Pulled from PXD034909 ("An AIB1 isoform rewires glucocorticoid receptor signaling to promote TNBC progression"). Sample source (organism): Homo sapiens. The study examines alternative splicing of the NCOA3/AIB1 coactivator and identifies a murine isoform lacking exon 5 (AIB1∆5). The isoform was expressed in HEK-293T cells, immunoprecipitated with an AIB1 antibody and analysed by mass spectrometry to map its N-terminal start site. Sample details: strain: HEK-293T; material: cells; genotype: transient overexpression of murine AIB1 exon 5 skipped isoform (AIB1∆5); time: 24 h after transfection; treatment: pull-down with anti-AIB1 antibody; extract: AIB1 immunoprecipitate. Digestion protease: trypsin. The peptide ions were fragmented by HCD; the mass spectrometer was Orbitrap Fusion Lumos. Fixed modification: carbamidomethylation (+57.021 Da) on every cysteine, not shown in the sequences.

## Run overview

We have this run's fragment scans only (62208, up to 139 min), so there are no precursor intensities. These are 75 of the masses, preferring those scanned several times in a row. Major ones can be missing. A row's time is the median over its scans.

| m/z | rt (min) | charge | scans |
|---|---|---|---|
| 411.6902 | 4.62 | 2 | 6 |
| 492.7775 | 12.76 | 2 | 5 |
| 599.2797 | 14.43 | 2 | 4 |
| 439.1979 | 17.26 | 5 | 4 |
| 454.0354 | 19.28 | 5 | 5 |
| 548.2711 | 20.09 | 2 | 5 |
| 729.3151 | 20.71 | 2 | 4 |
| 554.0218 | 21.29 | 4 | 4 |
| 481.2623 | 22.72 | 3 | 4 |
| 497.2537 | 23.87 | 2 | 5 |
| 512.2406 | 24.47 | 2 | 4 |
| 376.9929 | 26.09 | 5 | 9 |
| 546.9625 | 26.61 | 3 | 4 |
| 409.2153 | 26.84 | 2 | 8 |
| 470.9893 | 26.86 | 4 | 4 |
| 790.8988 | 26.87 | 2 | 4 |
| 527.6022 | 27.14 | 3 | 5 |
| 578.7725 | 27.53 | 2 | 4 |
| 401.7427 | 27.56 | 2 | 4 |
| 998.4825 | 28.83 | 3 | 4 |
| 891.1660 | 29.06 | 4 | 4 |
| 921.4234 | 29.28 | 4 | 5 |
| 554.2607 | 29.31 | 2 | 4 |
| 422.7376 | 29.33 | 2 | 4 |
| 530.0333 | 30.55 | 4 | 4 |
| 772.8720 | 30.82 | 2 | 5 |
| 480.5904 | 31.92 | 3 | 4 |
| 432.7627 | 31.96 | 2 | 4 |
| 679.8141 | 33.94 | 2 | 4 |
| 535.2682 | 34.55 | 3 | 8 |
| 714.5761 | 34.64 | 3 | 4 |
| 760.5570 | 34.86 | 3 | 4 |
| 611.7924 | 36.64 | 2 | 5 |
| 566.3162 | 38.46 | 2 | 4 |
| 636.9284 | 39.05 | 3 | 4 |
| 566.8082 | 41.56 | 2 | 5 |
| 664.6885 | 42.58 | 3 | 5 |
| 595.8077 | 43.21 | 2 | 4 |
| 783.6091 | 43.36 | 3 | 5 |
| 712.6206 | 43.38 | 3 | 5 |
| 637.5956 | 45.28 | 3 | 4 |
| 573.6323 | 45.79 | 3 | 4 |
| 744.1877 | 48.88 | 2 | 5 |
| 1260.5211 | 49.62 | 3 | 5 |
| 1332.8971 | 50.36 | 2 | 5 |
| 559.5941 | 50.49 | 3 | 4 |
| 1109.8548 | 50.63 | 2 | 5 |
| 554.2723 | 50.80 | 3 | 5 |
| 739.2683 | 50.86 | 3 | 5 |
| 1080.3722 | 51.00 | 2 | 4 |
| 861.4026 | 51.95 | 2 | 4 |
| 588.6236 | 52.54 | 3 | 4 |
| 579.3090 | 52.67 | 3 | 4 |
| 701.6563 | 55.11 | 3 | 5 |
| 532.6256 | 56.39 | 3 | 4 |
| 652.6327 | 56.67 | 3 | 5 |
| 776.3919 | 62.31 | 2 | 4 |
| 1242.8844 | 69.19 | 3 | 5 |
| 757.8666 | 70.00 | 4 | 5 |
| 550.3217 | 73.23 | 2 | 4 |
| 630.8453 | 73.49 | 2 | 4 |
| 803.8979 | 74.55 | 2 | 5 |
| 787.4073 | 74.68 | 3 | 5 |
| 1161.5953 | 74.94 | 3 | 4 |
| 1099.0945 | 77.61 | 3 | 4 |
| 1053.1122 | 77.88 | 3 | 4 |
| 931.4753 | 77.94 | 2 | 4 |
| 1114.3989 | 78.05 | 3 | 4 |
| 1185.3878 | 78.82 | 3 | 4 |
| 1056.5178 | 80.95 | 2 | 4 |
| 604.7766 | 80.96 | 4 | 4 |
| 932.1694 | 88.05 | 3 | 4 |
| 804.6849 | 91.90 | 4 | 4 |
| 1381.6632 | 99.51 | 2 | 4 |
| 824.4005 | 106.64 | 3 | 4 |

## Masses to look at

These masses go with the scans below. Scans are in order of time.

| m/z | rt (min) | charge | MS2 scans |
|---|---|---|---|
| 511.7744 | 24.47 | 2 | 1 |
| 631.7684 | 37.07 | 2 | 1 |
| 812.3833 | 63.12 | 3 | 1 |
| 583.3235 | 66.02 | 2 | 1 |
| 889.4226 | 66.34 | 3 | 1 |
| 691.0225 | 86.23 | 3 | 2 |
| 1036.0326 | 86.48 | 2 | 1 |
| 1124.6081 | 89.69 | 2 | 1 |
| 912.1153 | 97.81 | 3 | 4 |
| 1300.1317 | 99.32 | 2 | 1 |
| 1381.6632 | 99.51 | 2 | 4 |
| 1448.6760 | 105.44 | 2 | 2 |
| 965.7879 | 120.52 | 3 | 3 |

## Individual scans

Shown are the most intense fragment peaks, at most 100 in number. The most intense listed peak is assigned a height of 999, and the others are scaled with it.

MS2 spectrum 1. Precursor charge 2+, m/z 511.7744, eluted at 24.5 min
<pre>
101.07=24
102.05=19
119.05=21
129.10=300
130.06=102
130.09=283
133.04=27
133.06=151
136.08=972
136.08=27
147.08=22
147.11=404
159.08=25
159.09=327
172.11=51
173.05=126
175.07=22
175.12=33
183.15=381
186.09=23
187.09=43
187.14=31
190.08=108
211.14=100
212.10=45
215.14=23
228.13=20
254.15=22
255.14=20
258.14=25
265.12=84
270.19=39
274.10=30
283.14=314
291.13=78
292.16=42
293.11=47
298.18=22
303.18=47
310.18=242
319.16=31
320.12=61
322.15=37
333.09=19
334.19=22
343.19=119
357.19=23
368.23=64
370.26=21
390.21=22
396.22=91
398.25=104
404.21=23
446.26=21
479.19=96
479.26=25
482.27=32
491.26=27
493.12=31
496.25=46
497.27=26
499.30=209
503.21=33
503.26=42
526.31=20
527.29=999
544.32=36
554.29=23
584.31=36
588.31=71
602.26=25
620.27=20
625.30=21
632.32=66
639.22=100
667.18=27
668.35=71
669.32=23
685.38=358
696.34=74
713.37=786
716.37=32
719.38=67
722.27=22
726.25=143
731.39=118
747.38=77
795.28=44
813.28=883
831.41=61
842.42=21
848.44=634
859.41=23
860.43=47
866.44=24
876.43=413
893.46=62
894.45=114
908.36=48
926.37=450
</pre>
Candidate peptides:
#1 RLQEWYK | 99%
Peak identities:
147.11 y1
310.18 y2
496.25 y3
625.30 y4
866.44 y6
270.19 b2
398.25 b3
527.29 b4
713.37 b5
357.19 b5²⁺
876.43 b6
129.10 y1-H2O
130.09 y1-NH3
292.16 y2-H2O
255.14 b4-H2O²⁺
696.34 b5-NH3
859.41 b6-NH3
370.26 a3
499.30 a4
685.38 a5
848.44 a6
503.26 precursor-NH3²⁺
479.19 int(EWY)
101.07 imm. Q
102.05 imm. E
136.08 imm. Y
159.09 imm. W

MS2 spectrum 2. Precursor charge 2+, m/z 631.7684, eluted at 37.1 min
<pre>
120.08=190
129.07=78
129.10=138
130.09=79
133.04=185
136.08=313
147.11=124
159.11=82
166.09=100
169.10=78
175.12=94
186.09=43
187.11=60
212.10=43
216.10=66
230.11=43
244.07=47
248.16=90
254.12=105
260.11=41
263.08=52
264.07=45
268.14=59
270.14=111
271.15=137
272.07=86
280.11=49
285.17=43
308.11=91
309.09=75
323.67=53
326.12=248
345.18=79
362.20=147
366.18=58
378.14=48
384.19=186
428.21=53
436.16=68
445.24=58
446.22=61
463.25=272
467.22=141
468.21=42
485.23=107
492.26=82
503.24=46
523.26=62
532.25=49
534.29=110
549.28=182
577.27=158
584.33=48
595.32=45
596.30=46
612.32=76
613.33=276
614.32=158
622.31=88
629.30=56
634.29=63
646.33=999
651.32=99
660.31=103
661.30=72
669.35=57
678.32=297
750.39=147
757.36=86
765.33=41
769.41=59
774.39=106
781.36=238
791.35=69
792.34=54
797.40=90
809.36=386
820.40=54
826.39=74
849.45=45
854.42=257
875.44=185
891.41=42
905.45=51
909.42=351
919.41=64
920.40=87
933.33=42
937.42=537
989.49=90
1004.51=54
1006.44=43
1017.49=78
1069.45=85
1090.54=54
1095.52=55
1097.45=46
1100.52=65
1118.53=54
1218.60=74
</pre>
Candidate peptides:
#1 QRYETMQCF | 99%
Peak identities:
166.09 y1
326.12 y2
285.17 b2
577.27 b4
678.32 b5
809.36 b6
937.42 b7
1097.45 b8
308.11 y2-H2O
436.16 y3-H2O
268.14 b2-NH3
660.31 b5-H2O
661.30 b5-NH3
791.35 b6-H2O
792.34 b6-NH3
919.41 b7-H2O
920.40 b7-NH3
549.28 a4
781.36 a6
909.42 a7
1069.45 a8
120.08 imm. F
133.04 imm. C(cam)
136.08 imm. Y

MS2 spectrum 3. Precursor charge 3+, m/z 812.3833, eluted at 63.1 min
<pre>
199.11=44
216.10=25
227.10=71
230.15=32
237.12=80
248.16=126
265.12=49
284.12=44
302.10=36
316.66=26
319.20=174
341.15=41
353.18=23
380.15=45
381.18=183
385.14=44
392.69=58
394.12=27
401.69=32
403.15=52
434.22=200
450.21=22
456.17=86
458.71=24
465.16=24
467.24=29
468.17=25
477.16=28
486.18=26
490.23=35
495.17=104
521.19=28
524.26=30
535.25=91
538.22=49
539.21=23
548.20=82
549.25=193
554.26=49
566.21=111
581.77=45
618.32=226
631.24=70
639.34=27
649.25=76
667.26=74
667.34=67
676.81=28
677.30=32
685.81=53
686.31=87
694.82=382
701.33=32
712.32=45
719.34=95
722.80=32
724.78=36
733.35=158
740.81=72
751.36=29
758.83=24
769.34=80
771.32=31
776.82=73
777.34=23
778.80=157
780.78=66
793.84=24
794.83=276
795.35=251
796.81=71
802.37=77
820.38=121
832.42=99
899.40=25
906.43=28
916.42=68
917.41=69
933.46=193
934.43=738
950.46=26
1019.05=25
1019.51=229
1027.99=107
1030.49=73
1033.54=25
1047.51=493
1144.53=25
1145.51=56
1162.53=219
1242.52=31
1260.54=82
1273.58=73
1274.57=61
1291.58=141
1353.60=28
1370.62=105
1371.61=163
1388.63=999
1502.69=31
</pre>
Candidate peptides:
#1 PPGEPGPSTNIPENDTVDGREEK | 99%
Peak identities:
618.32 y5
733.35 y6
832.42 y7
933.46 y8
467.24 y8²⁺
1162.53 y10
581.77 y10²⁺
1291.58 y11
1388.63 y12
694.82 y12²⁺
751.36 y13²⁺
1027.99 y19²⁺
381.18 b4
535.25 b6
719.34 b8
820.38 b9
934.43 b10
1047.51 b11
1144.53 y10-H2O
1145.51 y10-NH3
1371.61 y12-NH3
685.81 y12-H2O²⁺
686.31 y12-NH3²⁺
701.33 b8-H2O
802.37 b9-H2O
916.42 b10-H2O
917.41 b10-NH3
1030.49 b11-NH3
1370.62 b14-NH3
353.18 a4
906.43 a10
1019.51 a11
199.11 int(EP-CO)
216.10 int(TN)
227.10 int(EP)
284.12 int(PGE)
341.15 int(PEN)
456.17 int(PEND)
554.26 int(PGPSTN)

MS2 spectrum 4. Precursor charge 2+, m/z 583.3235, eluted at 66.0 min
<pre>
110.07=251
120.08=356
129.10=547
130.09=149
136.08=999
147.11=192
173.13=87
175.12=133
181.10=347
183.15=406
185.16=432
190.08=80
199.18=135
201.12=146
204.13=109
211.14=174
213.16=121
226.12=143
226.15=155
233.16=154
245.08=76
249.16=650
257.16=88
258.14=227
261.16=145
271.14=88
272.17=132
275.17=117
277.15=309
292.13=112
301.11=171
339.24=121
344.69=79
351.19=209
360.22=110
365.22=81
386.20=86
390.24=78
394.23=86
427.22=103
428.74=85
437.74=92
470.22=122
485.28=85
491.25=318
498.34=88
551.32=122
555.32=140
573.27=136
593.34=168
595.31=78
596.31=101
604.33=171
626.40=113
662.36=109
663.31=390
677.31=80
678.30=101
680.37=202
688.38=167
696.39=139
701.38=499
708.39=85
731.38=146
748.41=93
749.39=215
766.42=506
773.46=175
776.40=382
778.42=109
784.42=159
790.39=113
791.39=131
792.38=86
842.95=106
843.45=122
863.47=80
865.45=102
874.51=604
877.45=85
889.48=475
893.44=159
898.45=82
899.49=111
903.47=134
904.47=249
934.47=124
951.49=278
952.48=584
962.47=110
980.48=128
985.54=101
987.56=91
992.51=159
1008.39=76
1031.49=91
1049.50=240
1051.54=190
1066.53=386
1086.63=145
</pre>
Candidate peptides:
#1 LFKSWINEK isolated at M+1 | 80%
#2 YIIIGDMGVGK | 10%
#3 other | 10%
Peak identities (best match):
147.11 y1
776.40 y6
904.47 y7
1051.54 y8
261.16 b2
662.36 b5
889.48 b7
129.10 y1-H2O
130.09 y1-NH3
258.14 y2-H2O
485.28 y4-H2O
233.16 a2
120.08 imm. F

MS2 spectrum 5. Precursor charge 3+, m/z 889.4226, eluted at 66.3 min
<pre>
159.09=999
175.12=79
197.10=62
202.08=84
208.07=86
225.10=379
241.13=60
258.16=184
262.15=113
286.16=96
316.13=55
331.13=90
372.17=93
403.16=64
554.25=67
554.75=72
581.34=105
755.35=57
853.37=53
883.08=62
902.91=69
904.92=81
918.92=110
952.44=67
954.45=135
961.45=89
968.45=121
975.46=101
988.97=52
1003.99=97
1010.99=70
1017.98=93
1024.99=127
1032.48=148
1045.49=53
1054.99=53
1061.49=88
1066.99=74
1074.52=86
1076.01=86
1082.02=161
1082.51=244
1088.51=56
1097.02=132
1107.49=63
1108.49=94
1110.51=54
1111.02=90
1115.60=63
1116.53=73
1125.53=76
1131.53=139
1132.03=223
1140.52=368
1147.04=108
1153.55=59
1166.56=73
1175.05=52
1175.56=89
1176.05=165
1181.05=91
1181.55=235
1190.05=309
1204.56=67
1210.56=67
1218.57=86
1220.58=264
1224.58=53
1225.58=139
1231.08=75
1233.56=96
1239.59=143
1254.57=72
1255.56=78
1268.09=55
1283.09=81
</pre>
Candidate peptides:
#1 MQGQEAVLAMSSRSWLSYSYQSR isolated at M+1 | 65%
#2 other | 35%
Peak identities:
175.12 y1
262.15 y2
904.92 y15²⁺
961.45 y16²⁺
1010.99 y17²⁺
1111.02 y19²⁺
1175.05 y20²⁺
1233.56 b12
952.44 y16-H2O²⁺
1166.56 y20-NH3²⁺
883.08 precursor-H2O³⁺
159.09 imm. W
1175.56 y20²⁺ iso1
1176.05 y20²⁺ iso2

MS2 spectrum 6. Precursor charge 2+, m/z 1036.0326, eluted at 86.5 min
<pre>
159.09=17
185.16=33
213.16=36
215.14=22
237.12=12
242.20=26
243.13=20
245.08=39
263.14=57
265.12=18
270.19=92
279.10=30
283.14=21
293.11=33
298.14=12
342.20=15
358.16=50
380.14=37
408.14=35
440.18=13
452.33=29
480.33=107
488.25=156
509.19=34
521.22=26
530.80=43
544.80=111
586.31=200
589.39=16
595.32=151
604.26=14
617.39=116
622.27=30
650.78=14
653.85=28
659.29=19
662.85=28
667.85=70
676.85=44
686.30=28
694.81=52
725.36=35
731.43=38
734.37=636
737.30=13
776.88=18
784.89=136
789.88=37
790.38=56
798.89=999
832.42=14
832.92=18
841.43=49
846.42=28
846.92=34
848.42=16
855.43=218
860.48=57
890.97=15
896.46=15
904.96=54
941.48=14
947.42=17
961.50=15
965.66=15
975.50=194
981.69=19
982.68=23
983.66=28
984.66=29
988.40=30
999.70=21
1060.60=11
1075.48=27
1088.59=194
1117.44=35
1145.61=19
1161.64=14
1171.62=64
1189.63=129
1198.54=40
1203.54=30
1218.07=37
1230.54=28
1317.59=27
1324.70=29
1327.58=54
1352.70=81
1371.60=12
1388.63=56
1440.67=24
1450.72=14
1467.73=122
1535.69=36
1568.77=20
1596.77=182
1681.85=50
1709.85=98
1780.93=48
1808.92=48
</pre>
Candidate peptides:
#1 RIPIHNEDITYDELVLM | 99%
Peak identities:
263.14 y2
270.19 b2
480.33 b4
617.39 b5
731.43 b6
860.48 b7
975.50 b8
488.25 b8²⁺
1088.59 b9
544.80 b9²⁺
1189.63 b10
595.32 b10²⁺
1352.70 b11
676.85 b11²⁺
1467.73 b12
734.37 b12²⁺
1596.77 b13
798.89 b13²⁺
1709.85 b14
855.43 b14²⁺
1808.92 b15
904.96 b15²⁺
961.50 b16²⁺
1171.62 b10-H2O
586.31 b10-H2O²⁺
667.85 b11-H2O²⁺
725.36 b12-H2O²⁺
789.88 b13-H2O²⁺
790.38 b13-NH3²⁺
846.42 b14-H2O²⁺
846.92 b14-NH3²⁺
896.46 b15-NH3²⁺
242.20 a2
452.33 a4
589.39 a5
1060.60 a9
1161.64 a10
1324.70 a11
1568.77 a13
1681.85 a14
1780.93 a15
185.16 int(LV-CO)
213.16 int(LV)
215.14 int(IT)
237.12 int(TY-CO)
243.13 int(EL)
245.08 int(ED)
265.12 int(TY)
279.10 int(YD)
342.20 int(ELV)
358.16 int(EDI)
380.14 int(TYD)
408.14 int(YDE)
509.19 int(TYDE)
521.22 int(YDEL)

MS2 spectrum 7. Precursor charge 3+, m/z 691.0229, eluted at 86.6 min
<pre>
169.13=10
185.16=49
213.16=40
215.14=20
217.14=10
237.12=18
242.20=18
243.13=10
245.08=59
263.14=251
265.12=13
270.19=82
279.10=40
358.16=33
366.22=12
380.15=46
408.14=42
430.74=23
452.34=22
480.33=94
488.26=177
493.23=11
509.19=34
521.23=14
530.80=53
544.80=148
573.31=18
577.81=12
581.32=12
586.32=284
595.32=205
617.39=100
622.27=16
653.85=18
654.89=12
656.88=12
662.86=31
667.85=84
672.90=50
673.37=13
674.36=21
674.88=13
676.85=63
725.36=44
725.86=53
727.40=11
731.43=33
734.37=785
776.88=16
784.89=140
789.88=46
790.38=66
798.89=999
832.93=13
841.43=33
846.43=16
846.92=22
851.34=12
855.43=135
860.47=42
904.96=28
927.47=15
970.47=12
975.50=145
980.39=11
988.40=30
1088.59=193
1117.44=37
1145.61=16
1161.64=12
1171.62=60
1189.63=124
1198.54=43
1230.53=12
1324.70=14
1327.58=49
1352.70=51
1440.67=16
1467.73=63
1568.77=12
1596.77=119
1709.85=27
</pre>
The same neutral mass as scan 6, in a different charge state and at about the same time. Recurring here: scan 6's b12, b12²⁺, b13, b13²⁺, b14, b14²⁺, b15²⁺ and y2.
Candidate peptides:
#1 RIPIHNEDITYDELVLM | 99%
Peak identities:
263.14 y2
270.19 b2
480.33 b4
617.39 b5
731.43 b6
366.22 b6²⁺
860.47 b7
430.74 b7²⁺
975.50 b8
488.26 b8²⁺
1088.59 b9
544.80 b9²⁺
1189.63 b10
595.32 b10²⁺
1352.70 b11
676.85 b11²⁺
1467.73 b12
734.37 b12²⁺
1596.77 b13
798.89 b13²⁺
1709.85 b14
855.43 b14²⁺
904.96 b15²⁺
1171.62 b10-H2O
667.85 b11-H2O²⁺
725.36 b12-H2O²⁺
725.86 b12-NH3²⁺
789.88 b13-H2O²⁺
790.38 b13-NH3²⁺
846.43 b14-H2O²⁺
846.92 b14-NH3²⁺
242.20 a2
452.34 a4
1161.64 a10
1324.70 a11
1568.77 a13
185.16 int(LV-CO)
213.16 int(LV)
215.14 int(IT)
237.12 int(TY-CO)
243.13 int(EL)
245.08 int(ED)
265.12 int(TY)
279.10 int(YD)
358.16 int(EDI)
380.15 int(TYD)
408.14 int(YDE)
493.23 int(DITY)
509.19 int(TYDE)
521.23 int(YDEL)

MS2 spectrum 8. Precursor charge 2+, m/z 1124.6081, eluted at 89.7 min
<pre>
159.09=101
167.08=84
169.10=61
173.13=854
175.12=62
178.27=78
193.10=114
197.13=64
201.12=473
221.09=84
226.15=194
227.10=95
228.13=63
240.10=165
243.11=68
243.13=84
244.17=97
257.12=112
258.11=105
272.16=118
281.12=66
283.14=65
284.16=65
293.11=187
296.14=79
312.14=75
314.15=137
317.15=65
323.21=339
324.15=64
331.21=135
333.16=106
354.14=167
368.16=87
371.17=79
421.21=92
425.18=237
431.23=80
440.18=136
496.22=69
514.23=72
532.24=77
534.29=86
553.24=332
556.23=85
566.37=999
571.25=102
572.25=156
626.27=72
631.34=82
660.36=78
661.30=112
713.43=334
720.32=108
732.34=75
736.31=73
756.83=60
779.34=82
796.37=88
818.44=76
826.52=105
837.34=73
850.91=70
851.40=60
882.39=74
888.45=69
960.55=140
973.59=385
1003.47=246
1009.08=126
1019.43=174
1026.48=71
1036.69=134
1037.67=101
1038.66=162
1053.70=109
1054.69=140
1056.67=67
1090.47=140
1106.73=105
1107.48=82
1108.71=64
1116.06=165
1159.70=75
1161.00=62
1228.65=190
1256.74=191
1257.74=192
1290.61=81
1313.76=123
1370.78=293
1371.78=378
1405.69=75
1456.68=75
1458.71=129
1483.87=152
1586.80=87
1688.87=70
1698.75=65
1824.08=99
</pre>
Candidate peptides:
#1 PCPAPELLGGPSVFLFPPKPK | 99%
Peak identities:
244.17 y2
566.37 y5
713.43 y6
826.52 y7
973.59 y8
1256.74 y11
1313.76 y12
1370.78 y13
1483.87 y14
226.15 y2-H2O
228.13 int(LGG)
284.16 int(PSV)
323.21 int(PPK)
431.23 int(PSVF)
1257.74 y11 iso1
1371.78 y13 iso1

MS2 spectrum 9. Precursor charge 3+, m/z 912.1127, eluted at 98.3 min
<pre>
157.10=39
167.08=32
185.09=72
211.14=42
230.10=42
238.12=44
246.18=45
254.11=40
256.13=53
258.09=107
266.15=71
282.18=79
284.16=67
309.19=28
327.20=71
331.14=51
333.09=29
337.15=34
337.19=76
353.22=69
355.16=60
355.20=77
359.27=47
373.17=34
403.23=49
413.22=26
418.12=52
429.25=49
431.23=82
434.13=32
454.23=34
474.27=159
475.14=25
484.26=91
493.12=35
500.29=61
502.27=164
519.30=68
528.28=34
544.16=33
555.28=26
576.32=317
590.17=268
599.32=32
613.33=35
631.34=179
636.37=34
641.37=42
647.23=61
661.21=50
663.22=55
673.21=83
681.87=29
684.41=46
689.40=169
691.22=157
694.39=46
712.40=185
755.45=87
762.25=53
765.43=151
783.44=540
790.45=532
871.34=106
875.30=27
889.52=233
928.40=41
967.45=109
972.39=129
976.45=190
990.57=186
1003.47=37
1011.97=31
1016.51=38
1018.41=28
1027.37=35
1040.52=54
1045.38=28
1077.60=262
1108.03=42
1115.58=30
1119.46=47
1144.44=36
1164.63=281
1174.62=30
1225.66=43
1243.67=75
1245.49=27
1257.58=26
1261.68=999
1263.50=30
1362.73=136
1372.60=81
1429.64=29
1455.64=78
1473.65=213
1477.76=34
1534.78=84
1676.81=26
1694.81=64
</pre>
Candidate peptides:
#1 APSVFPLAPCCGDTPSSTVTLGCLVK | 99%
Peak identities:
246.18 y2
359.27 y3
519.30 y4
576.32 y5
689.40 y6
790.45 y7
889.52 y8
990.57 y9
1077.60 y10
1164.63 y11
1261.68 y12
631.34 y12²⁺
1362.73 y13
681.87 y13²⁺
1477.76 y14
1534.78 y15
1694.81 y16
976.45 y18²⁺
1011.97 y19²⁺
256.13 b3
355.20 b4
502.27 b5
599.32 b6
712.40 b7
783.44 b8
1040.52 b10
1257.58 b12
1372.60 b13
1473.65 b14
1243.67 y12-H2O
1676.81 y16-H2O
967.45 y18-H2O²⁺
1108.03 y21-H2O²⁺
238.12 b3-H2O
337.19 b4-H2O
484.26 b5-H2O
694.39 b7-H2O
765.43 b8-H2O
1455.64 b14-H2O
327.20 a4
474.27 a5
684.41 a7
755.45 a8
157.10 int(PS-CO)
167.08 int(PS-H2O)
185.09 int(PS)
211.14 int(PL)
230.10 int(PC-CO)
258.09 int(PC)
266.15 int(PSV-H2O)
282.18 int(PLA)
284.16 int(PSV)
331.14 int(LGC)
333.09 int(CGD)
373.17 int(TPSS)
418.12 int(PCC)
429.25 int(FPLA)
431.23 int(PSVF)
434.13 int(CGDT)
475.14 int(PCCG)
493.12 int(CCGD)
528.28 int(PSVFP)
590.17 int(PCCGD)
641.37 int(PSVFPL)
691.22 int(PCCGDT)

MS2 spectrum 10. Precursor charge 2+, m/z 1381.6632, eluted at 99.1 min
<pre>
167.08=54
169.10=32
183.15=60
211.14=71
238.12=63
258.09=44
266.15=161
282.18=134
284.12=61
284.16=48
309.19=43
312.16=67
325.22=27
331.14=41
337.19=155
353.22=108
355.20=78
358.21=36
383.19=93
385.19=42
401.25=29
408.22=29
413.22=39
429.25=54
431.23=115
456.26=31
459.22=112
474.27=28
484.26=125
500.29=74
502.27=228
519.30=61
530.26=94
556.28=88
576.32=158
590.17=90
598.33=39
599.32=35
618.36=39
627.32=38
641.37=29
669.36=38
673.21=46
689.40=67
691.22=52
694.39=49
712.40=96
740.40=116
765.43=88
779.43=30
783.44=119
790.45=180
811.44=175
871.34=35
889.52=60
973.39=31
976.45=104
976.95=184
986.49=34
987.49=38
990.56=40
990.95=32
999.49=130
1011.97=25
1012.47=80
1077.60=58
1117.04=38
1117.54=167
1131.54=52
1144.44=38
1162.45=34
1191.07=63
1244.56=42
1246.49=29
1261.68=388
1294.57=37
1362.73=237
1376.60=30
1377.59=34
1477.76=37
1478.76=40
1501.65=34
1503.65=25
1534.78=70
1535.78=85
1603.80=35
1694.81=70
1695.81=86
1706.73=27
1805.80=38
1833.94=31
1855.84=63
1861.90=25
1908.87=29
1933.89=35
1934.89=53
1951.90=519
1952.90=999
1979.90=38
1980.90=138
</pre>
Candidate peptides:
#1 (fo)-APSVFPLAPCCGDTPSSTVTLGCLVK | 40%
#2 other | 60%
Peak identities:
519.30 y4
576.32 y5
689.40 y6
790.45 y7
889.52 y8
990.56 y9
1077.60 y10
1261.68 y12
1362.73 y13
1477.76 y14
1534.78 y15
1694.81 y16
1951.90 y18
976.45 y18²⁺
1011.97 y19²⁺
1117.04 y21²⁺
284.12 b3
383.19 b4
530.26 b5
627.32 b6
740.40 b7
811.44 b8
1501.65 b14
502.27 y4-NH3
1933.89 y18-H2O
169.10 a2
355.20 a4
599.32 a6
712.40 a7
783.44 a8
266.15 int(PSV-H2O)
282.18 int(PLA)
284.16 int(PSV)
331.14 int(LGC)
358.21 int(FPL)
429.25 int(FPLA)
431.23 int(PSVF)
590.17 int(PCCGD)
641.37 int(PSVFPL)
691.22 int(PCCGDT)
976.95 y18²⁺ iso1
1478.76 y14 iso1
1535.78 y15 iso1
1695.81 y16 iso1
1934.89 y18-H2O iso1
1952.90 y18 iso1

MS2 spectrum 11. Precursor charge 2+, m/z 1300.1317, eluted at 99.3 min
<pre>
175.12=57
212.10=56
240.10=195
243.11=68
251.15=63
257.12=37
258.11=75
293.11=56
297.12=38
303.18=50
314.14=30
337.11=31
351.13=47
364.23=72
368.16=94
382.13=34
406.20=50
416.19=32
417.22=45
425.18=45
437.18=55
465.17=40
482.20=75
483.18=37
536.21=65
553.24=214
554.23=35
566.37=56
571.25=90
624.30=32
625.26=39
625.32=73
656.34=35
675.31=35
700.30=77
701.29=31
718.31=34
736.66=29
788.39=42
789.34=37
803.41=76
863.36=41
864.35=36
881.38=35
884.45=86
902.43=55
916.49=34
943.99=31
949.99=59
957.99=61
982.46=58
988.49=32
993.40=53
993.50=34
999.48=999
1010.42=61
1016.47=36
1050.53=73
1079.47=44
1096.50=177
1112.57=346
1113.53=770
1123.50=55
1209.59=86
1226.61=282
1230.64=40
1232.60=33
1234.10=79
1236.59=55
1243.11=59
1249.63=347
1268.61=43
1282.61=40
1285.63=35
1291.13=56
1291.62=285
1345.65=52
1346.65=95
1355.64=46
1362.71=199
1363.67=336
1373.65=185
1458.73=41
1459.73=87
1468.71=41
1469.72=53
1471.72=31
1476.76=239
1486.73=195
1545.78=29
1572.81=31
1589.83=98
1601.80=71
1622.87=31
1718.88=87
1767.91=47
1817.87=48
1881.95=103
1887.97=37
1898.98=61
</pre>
Candidate peptides:
#1 EQQNAFYEILHLPNLNEEQRN | 99%
Peak identities:
417.22 y3
675.31 y5
789.34 y6
902.43 y7
1016.47 y8
1113.53 y9
1226.61 y10
1363.67 y11
1476.76 y12
1589.83 y13
1718.88 y14
1881.95 y15
1050.53 y17²⁺
258.11 b2
571.25 b5
718.31 b6
881.38 b7
1010.42 b8
1123.50 b9
1236.59 b10
1373.65 b11
1486.73 b12
1234.10 b20²⁺
1096.50 y9-NH3
1209.59 y10-NH3
1345.65 y11-H2O
1346.65 y11-NH3
1458.73 y12-H2O
1459.73 y12-NH3
1572.81 y13-NH3
240.10 b2-H2O
368.16 b3-H2O
482.20 b4-H2O
483.18 b4-NH3
553.24 b5-H2O
700.30 b6-H2O
701.29 b6-NH3
863.36 b7-H2O
864.35 b7-NH3
993.40 b8-NH3
1355.64 b11-H2O
1468.71 b12-H2O
1469.72 b12-NH3
1291.13 precursor-H2O²⁺
1291.62 precursor-NH3²⁺
212.10 int(PN)
243.11 int(QN)
251.15 int(LH)
257.12 int(QQ)
293.11 int(YE)
314.14 int(QNA)
364.23 int(ILH)
406.20 int(YEI)

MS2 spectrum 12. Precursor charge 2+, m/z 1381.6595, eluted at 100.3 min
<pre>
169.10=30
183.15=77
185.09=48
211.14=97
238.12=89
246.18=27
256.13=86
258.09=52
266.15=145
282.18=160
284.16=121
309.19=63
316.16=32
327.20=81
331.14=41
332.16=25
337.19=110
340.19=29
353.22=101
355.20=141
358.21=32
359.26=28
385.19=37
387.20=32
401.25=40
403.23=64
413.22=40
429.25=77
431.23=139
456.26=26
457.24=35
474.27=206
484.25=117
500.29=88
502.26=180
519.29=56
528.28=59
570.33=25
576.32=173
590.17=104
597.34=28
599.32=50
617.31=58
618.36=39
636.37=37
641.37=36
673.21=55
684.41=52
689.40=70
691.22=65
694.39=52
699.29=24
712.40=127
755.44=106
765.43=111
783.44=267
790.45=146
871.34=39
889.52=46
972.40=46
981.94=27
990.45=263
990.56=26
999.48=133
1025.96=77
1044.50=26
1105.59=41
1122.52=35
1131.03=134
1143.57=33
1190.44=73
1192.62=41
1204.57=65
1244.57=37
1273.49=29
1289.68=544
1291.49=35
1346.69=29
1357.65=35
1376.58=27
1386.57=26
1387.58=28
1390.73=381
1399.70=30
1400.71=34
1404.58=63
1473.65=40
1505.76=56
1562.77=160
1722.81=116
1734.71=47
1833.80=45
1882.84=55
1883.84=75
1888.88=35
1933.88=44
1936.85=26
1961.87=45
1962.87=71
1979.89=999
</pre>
Relative to scan 9, this peptide measures about 27.99 Da heavier. Recurring here: scan 9's y2, y3, y4, y5, y6, y7, y8 and y9. Moved by the same mass: scan 9's y10 to 1105.59, y11 to 1192.62, y12 to 1289.68, y13 to 1390.73, y14 to 1505.76.
Candidate peptides:
#1 APSVFPLAPCCGDTPSS(fo)TVTLGCLVK | 80%
#2 APSVFPLAPCCGDTPSST(fo)VTLGCLVK | 5%
#3 other | 15%
Peak identities (best match):
246.18 y2
359.26 y3
519.29 y4
576.32 y5
689.40 y6
790.45 y7
889.52 y8
990.56 y9
1105.59 y10
1192.62 y11
1289.68 y12
1390.73 y13
1505.76 y14
1562.77 y15
1722.81 y16
1882.84 y17
1979.89 y18
990.45 y18²⁺
1025.96 y19²⁺
1131.03 y21²⁺
1204.57 y22²⁺
169.10 b2
256.13 b3
355.20 b4
502.26 b5
599.32 b6
712.40 b7
783.44 b8
1473.65 b14
1961.87 y18-H2O
1962.87 y18-NH3
981.94 y18-NH3²⁺
1122.52 y21-NH3²⁺
238.12 b3-H2O
337.19 b4-H2O
484.25 b5-H2O
694.39 b7-H2O
765.43 b8-H2O
327.20 a4
474.27 a5
684.41 a7
755.44 a8
183.15 int(PL-CO)
185.09 int(PS)
211.14 int(PL)
258.09 int(PC)
266.15 int(PSV-H2O)
282.18 int(PLA)
284.16 int(PSV)
331.14 int(LGC)
358.21 int(FPL)
429.25 int(FPLA)
431.23 int(PSVF)
528.28 int(PSVFP)
590.17 int(PCCGD)
641.37 int(PSVFPL)
691.22 int(PCCGDT)
699.29 int(PLAPCC)
1883.84 y17 iso1

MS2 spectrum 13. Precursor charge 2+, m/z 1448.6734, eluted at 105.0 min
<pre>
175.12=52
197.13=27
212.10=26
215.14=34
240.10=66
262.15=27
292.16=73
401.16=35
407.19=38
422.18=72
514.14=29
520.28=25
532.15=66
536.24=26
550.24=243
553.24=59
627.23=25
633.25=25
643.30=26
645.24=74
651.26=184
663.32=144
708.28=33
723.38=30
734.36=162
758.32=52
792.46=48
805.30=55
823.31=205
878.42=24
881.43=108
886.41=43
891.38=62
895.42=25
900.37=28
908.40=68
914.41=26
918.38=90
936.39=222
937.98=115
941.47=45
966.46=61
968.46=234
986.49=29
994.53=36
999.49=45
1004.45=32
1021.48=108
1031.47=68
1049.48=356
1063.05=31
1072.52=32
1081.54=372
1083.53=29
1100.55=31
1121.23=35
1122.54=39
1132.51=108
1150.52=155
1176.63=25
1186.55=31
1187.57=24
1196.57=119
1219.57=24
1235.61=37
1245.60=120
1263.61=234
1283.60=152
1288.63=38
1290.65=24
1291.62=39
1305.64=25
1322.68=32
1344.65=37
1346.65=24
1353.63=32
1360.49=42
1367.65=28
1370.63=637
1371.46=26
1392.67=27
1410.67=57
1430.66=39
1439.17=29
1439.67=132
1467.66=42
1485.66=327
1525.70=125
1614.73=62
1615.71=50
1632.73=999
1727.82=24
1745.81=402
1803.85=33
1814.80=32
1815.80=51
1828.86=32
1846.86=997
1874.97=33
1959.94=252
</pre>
Candidate peptides:
#1 YKDEDGDLITIFDSSDLSFAIQCSR isolated at M+1 | 99%
Peak identities:
175.12 y1
262.15 y2
422.18 y3
550.24 y4
663.32 y5
734.36 y6
881.43 y7
968.46 y8
1081.54 y9
1196.57 y10
1283.60 y11
1370.63 y12
1485.66 y13
1632.73 y14
1745.81 y15
1846.86 y16
1959.94 y17
292.16 b2
407.19 b3
536.24 b4
651.26 b5
708.28 b6
823.31 b7
936.39 b8
1049.48 b9
1150.52 b10
1263.61 b11
1410.67 b12
1525.70 b13
1814.80 b16
1467.66 y13-H2O
1614.73 y14-H2O
1615.71 y14-NH3
1828.86 y16-H2O
633.25 b5-H2O
805.30 b7-H2O
918.38 b8-H2O
1031.47 b9-H2O
1132.51 b10-H2O
1245.60 b11-H2O
1392.67 b12-H2O
908.40 a8
1021.48 a9
1235.61 a11
1439.17 precursor-H2O²⁺
1439.67 precursor-NH3²⁺
197.13 int(IT-H2O)
215.14 int(IT)
401.16 int(DGDL)
1815.80 b16 iso1

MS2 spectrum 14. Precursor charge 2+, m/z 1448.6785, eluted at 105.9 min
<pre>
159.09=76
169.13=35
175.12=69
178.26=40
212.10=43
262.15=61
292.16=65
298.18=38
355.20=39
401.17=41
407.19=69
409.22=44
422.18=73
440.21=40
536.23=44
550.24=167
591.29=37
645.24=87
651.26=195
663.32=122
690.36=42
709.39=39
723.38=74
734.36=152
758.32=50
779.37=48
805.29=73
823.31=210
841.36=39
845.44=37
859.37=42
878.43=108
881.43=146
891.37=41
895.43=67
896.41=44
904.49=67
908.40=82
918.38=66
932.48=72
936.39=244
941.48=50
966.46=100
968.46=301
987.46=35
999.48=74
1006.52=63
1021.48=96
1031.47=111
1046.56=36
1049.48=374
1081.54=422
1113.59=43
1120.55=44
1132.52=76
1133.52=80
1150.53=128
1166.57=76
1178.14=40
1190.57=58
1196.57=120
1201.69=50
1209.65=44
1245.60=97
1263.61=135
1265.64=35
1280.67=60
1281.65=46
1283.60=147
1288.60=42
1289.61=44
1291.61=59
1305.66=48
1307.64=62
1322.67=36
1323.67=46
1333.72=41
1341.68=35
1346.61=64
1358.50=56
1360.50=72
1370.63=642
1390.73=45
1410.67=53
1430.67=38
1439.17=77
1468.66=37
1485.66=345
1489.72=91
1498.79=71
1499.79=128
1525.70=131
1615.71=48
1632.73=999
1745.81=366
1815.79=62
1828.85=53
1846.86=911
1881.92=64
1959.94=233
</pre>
Candidate peptides:
#1 YKDEDGDLITIFDSSDLSFAIQCSR isolated at M+1 | 99%
Peak identities:
175.12 y1
262.15 y2
422.18 y3
550.24 y4
663.32 y5
734.36 y6
881.43 y7
968.46 y8
1081.54 y9
1196.57 y10
1283.60 y11
1370.63 y12
1485.66 y13
1632.73 y14
1745.81 y15
1846.86 y16
1959.94 y17
292.16 b2
407.19 b3
536.23 b4
651.26 b5
823.31 b7
936.39 b8
1049.48 b9
1150.53 b10
1263.61 b11
1410.67 b12
1525.70 b13
1615.71 y14-NH3
1828.85 y16-H2O
805.29 b7-H2O
918.38 b8-H2O
1031.47 b9-H2O
1132.52 b10-H2O
1245.60 b11-H2O
908.40 a8
1021.48 a9
1439.17 precursor-H2O²⁺
401.17 int(DGDL)
1133.52 b10-H2O iso1

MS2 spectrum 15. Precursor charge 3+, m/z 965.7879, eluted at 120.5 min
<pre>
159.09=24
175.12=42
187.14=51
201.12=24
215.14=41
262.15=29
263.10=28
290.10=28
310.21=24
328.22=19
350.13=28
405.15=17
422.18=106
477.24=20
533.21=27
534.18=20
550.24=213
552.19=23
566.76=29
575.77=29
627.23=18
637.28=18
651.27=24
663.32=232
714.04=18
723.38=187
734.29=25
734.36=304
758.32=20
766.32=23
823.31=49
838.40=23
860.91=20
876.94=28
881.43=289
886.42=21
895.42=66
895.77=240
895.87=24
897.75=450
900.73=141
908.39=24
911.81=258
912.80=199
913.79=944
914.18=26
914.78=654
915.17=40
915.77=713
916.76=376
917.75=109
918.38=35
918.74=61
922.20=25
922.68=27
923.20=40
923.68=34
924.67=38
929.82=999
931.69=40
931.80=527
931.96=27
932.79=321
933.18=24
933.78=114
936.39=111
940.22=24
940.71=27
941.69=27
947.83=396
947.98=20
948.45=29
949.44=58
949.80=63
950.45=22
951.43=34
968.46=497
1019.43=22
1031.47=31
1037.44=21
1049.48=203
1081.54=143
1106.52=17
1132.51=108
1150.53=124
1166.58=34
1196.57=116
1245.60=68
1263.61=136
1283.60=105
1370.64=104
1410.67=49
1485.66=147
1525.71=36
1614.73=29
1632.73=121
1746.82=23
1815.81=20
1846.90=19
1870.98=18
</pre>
Candidate peptides:
#1 YKDEDGDLITIFDSSDLSFAIQCSR | 99%
Peak identities:
175.12 y1
262.15 y2
422.18 y3
550.24 y4
663.32 y5
734.36 y6
881.43 y7
968.46 y8
1081.54 y9
1196.57 y10
1283.60 y11
1370.64 y12
1485.66 y13
1632.73 y14
651.27 b5
823.31 b7
936.39 b8
1049.48 b9
1150.53 b10
575.77 b10²⁺
1263.61 b11
1410.67 b12
1525.71 b13
405.15 y3-NH3
533.21 y4-NH3
950.45 y8-H2O
951.43 y8-NH3
1614.73 y14-H2O
918.38 b8-H2O
1031.47 b9-H2O
1132.51 b10-H2O
566.76 b10-H2O²⁺
1245.60 b11-H2O
908.39 a8
290.10 int(DSS)
310.21 int(LIT-H2O)
328.22 int(LIT)
350.13 int(FDS)
477.24 int(TIFD)

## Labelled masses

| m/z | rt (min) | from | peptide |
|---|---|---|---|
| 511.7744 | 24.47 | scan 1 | RLQEWYK |
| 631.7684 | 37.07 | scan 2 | QRYETMQCF |
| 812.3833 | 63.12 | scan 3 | PPGEPGPSTNIPENDTVDGREEK |
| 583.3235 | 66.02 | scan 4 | LFKSWINEK isolated at M+1 (uncertain) |
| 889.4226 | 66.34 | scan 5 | MQGQEAVLAMSSRSWLSYSYQSR isolated at M+1 (uncertain) |
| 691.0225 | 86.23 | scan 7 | RIPIHNEDITYDELVLM |
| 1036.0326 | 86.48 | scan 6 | RIPIHNEDITYDELVLM |
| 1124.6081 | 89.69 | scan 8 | PCPAPELLGGPSVFLFPPKPK |
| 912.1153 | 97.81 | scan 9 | APSVFPLAPCCGDTPSSTVTLGCLVK |
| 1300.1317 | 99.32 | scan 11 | EQQNAFYEILHLPNLNEEQRN |
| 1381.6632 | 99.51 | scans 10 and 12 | APSVFPLAPCCGDTPSS(fo)TVTLGCLVK (site uncertain) |
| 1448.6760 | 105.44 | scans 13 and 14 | YKDEDGDLITIFDSSDLSFAIQCSR isolated at M+1 |
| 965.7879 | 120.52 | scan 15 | YKDEDGDLITIFDSSDLSFAIQCSR |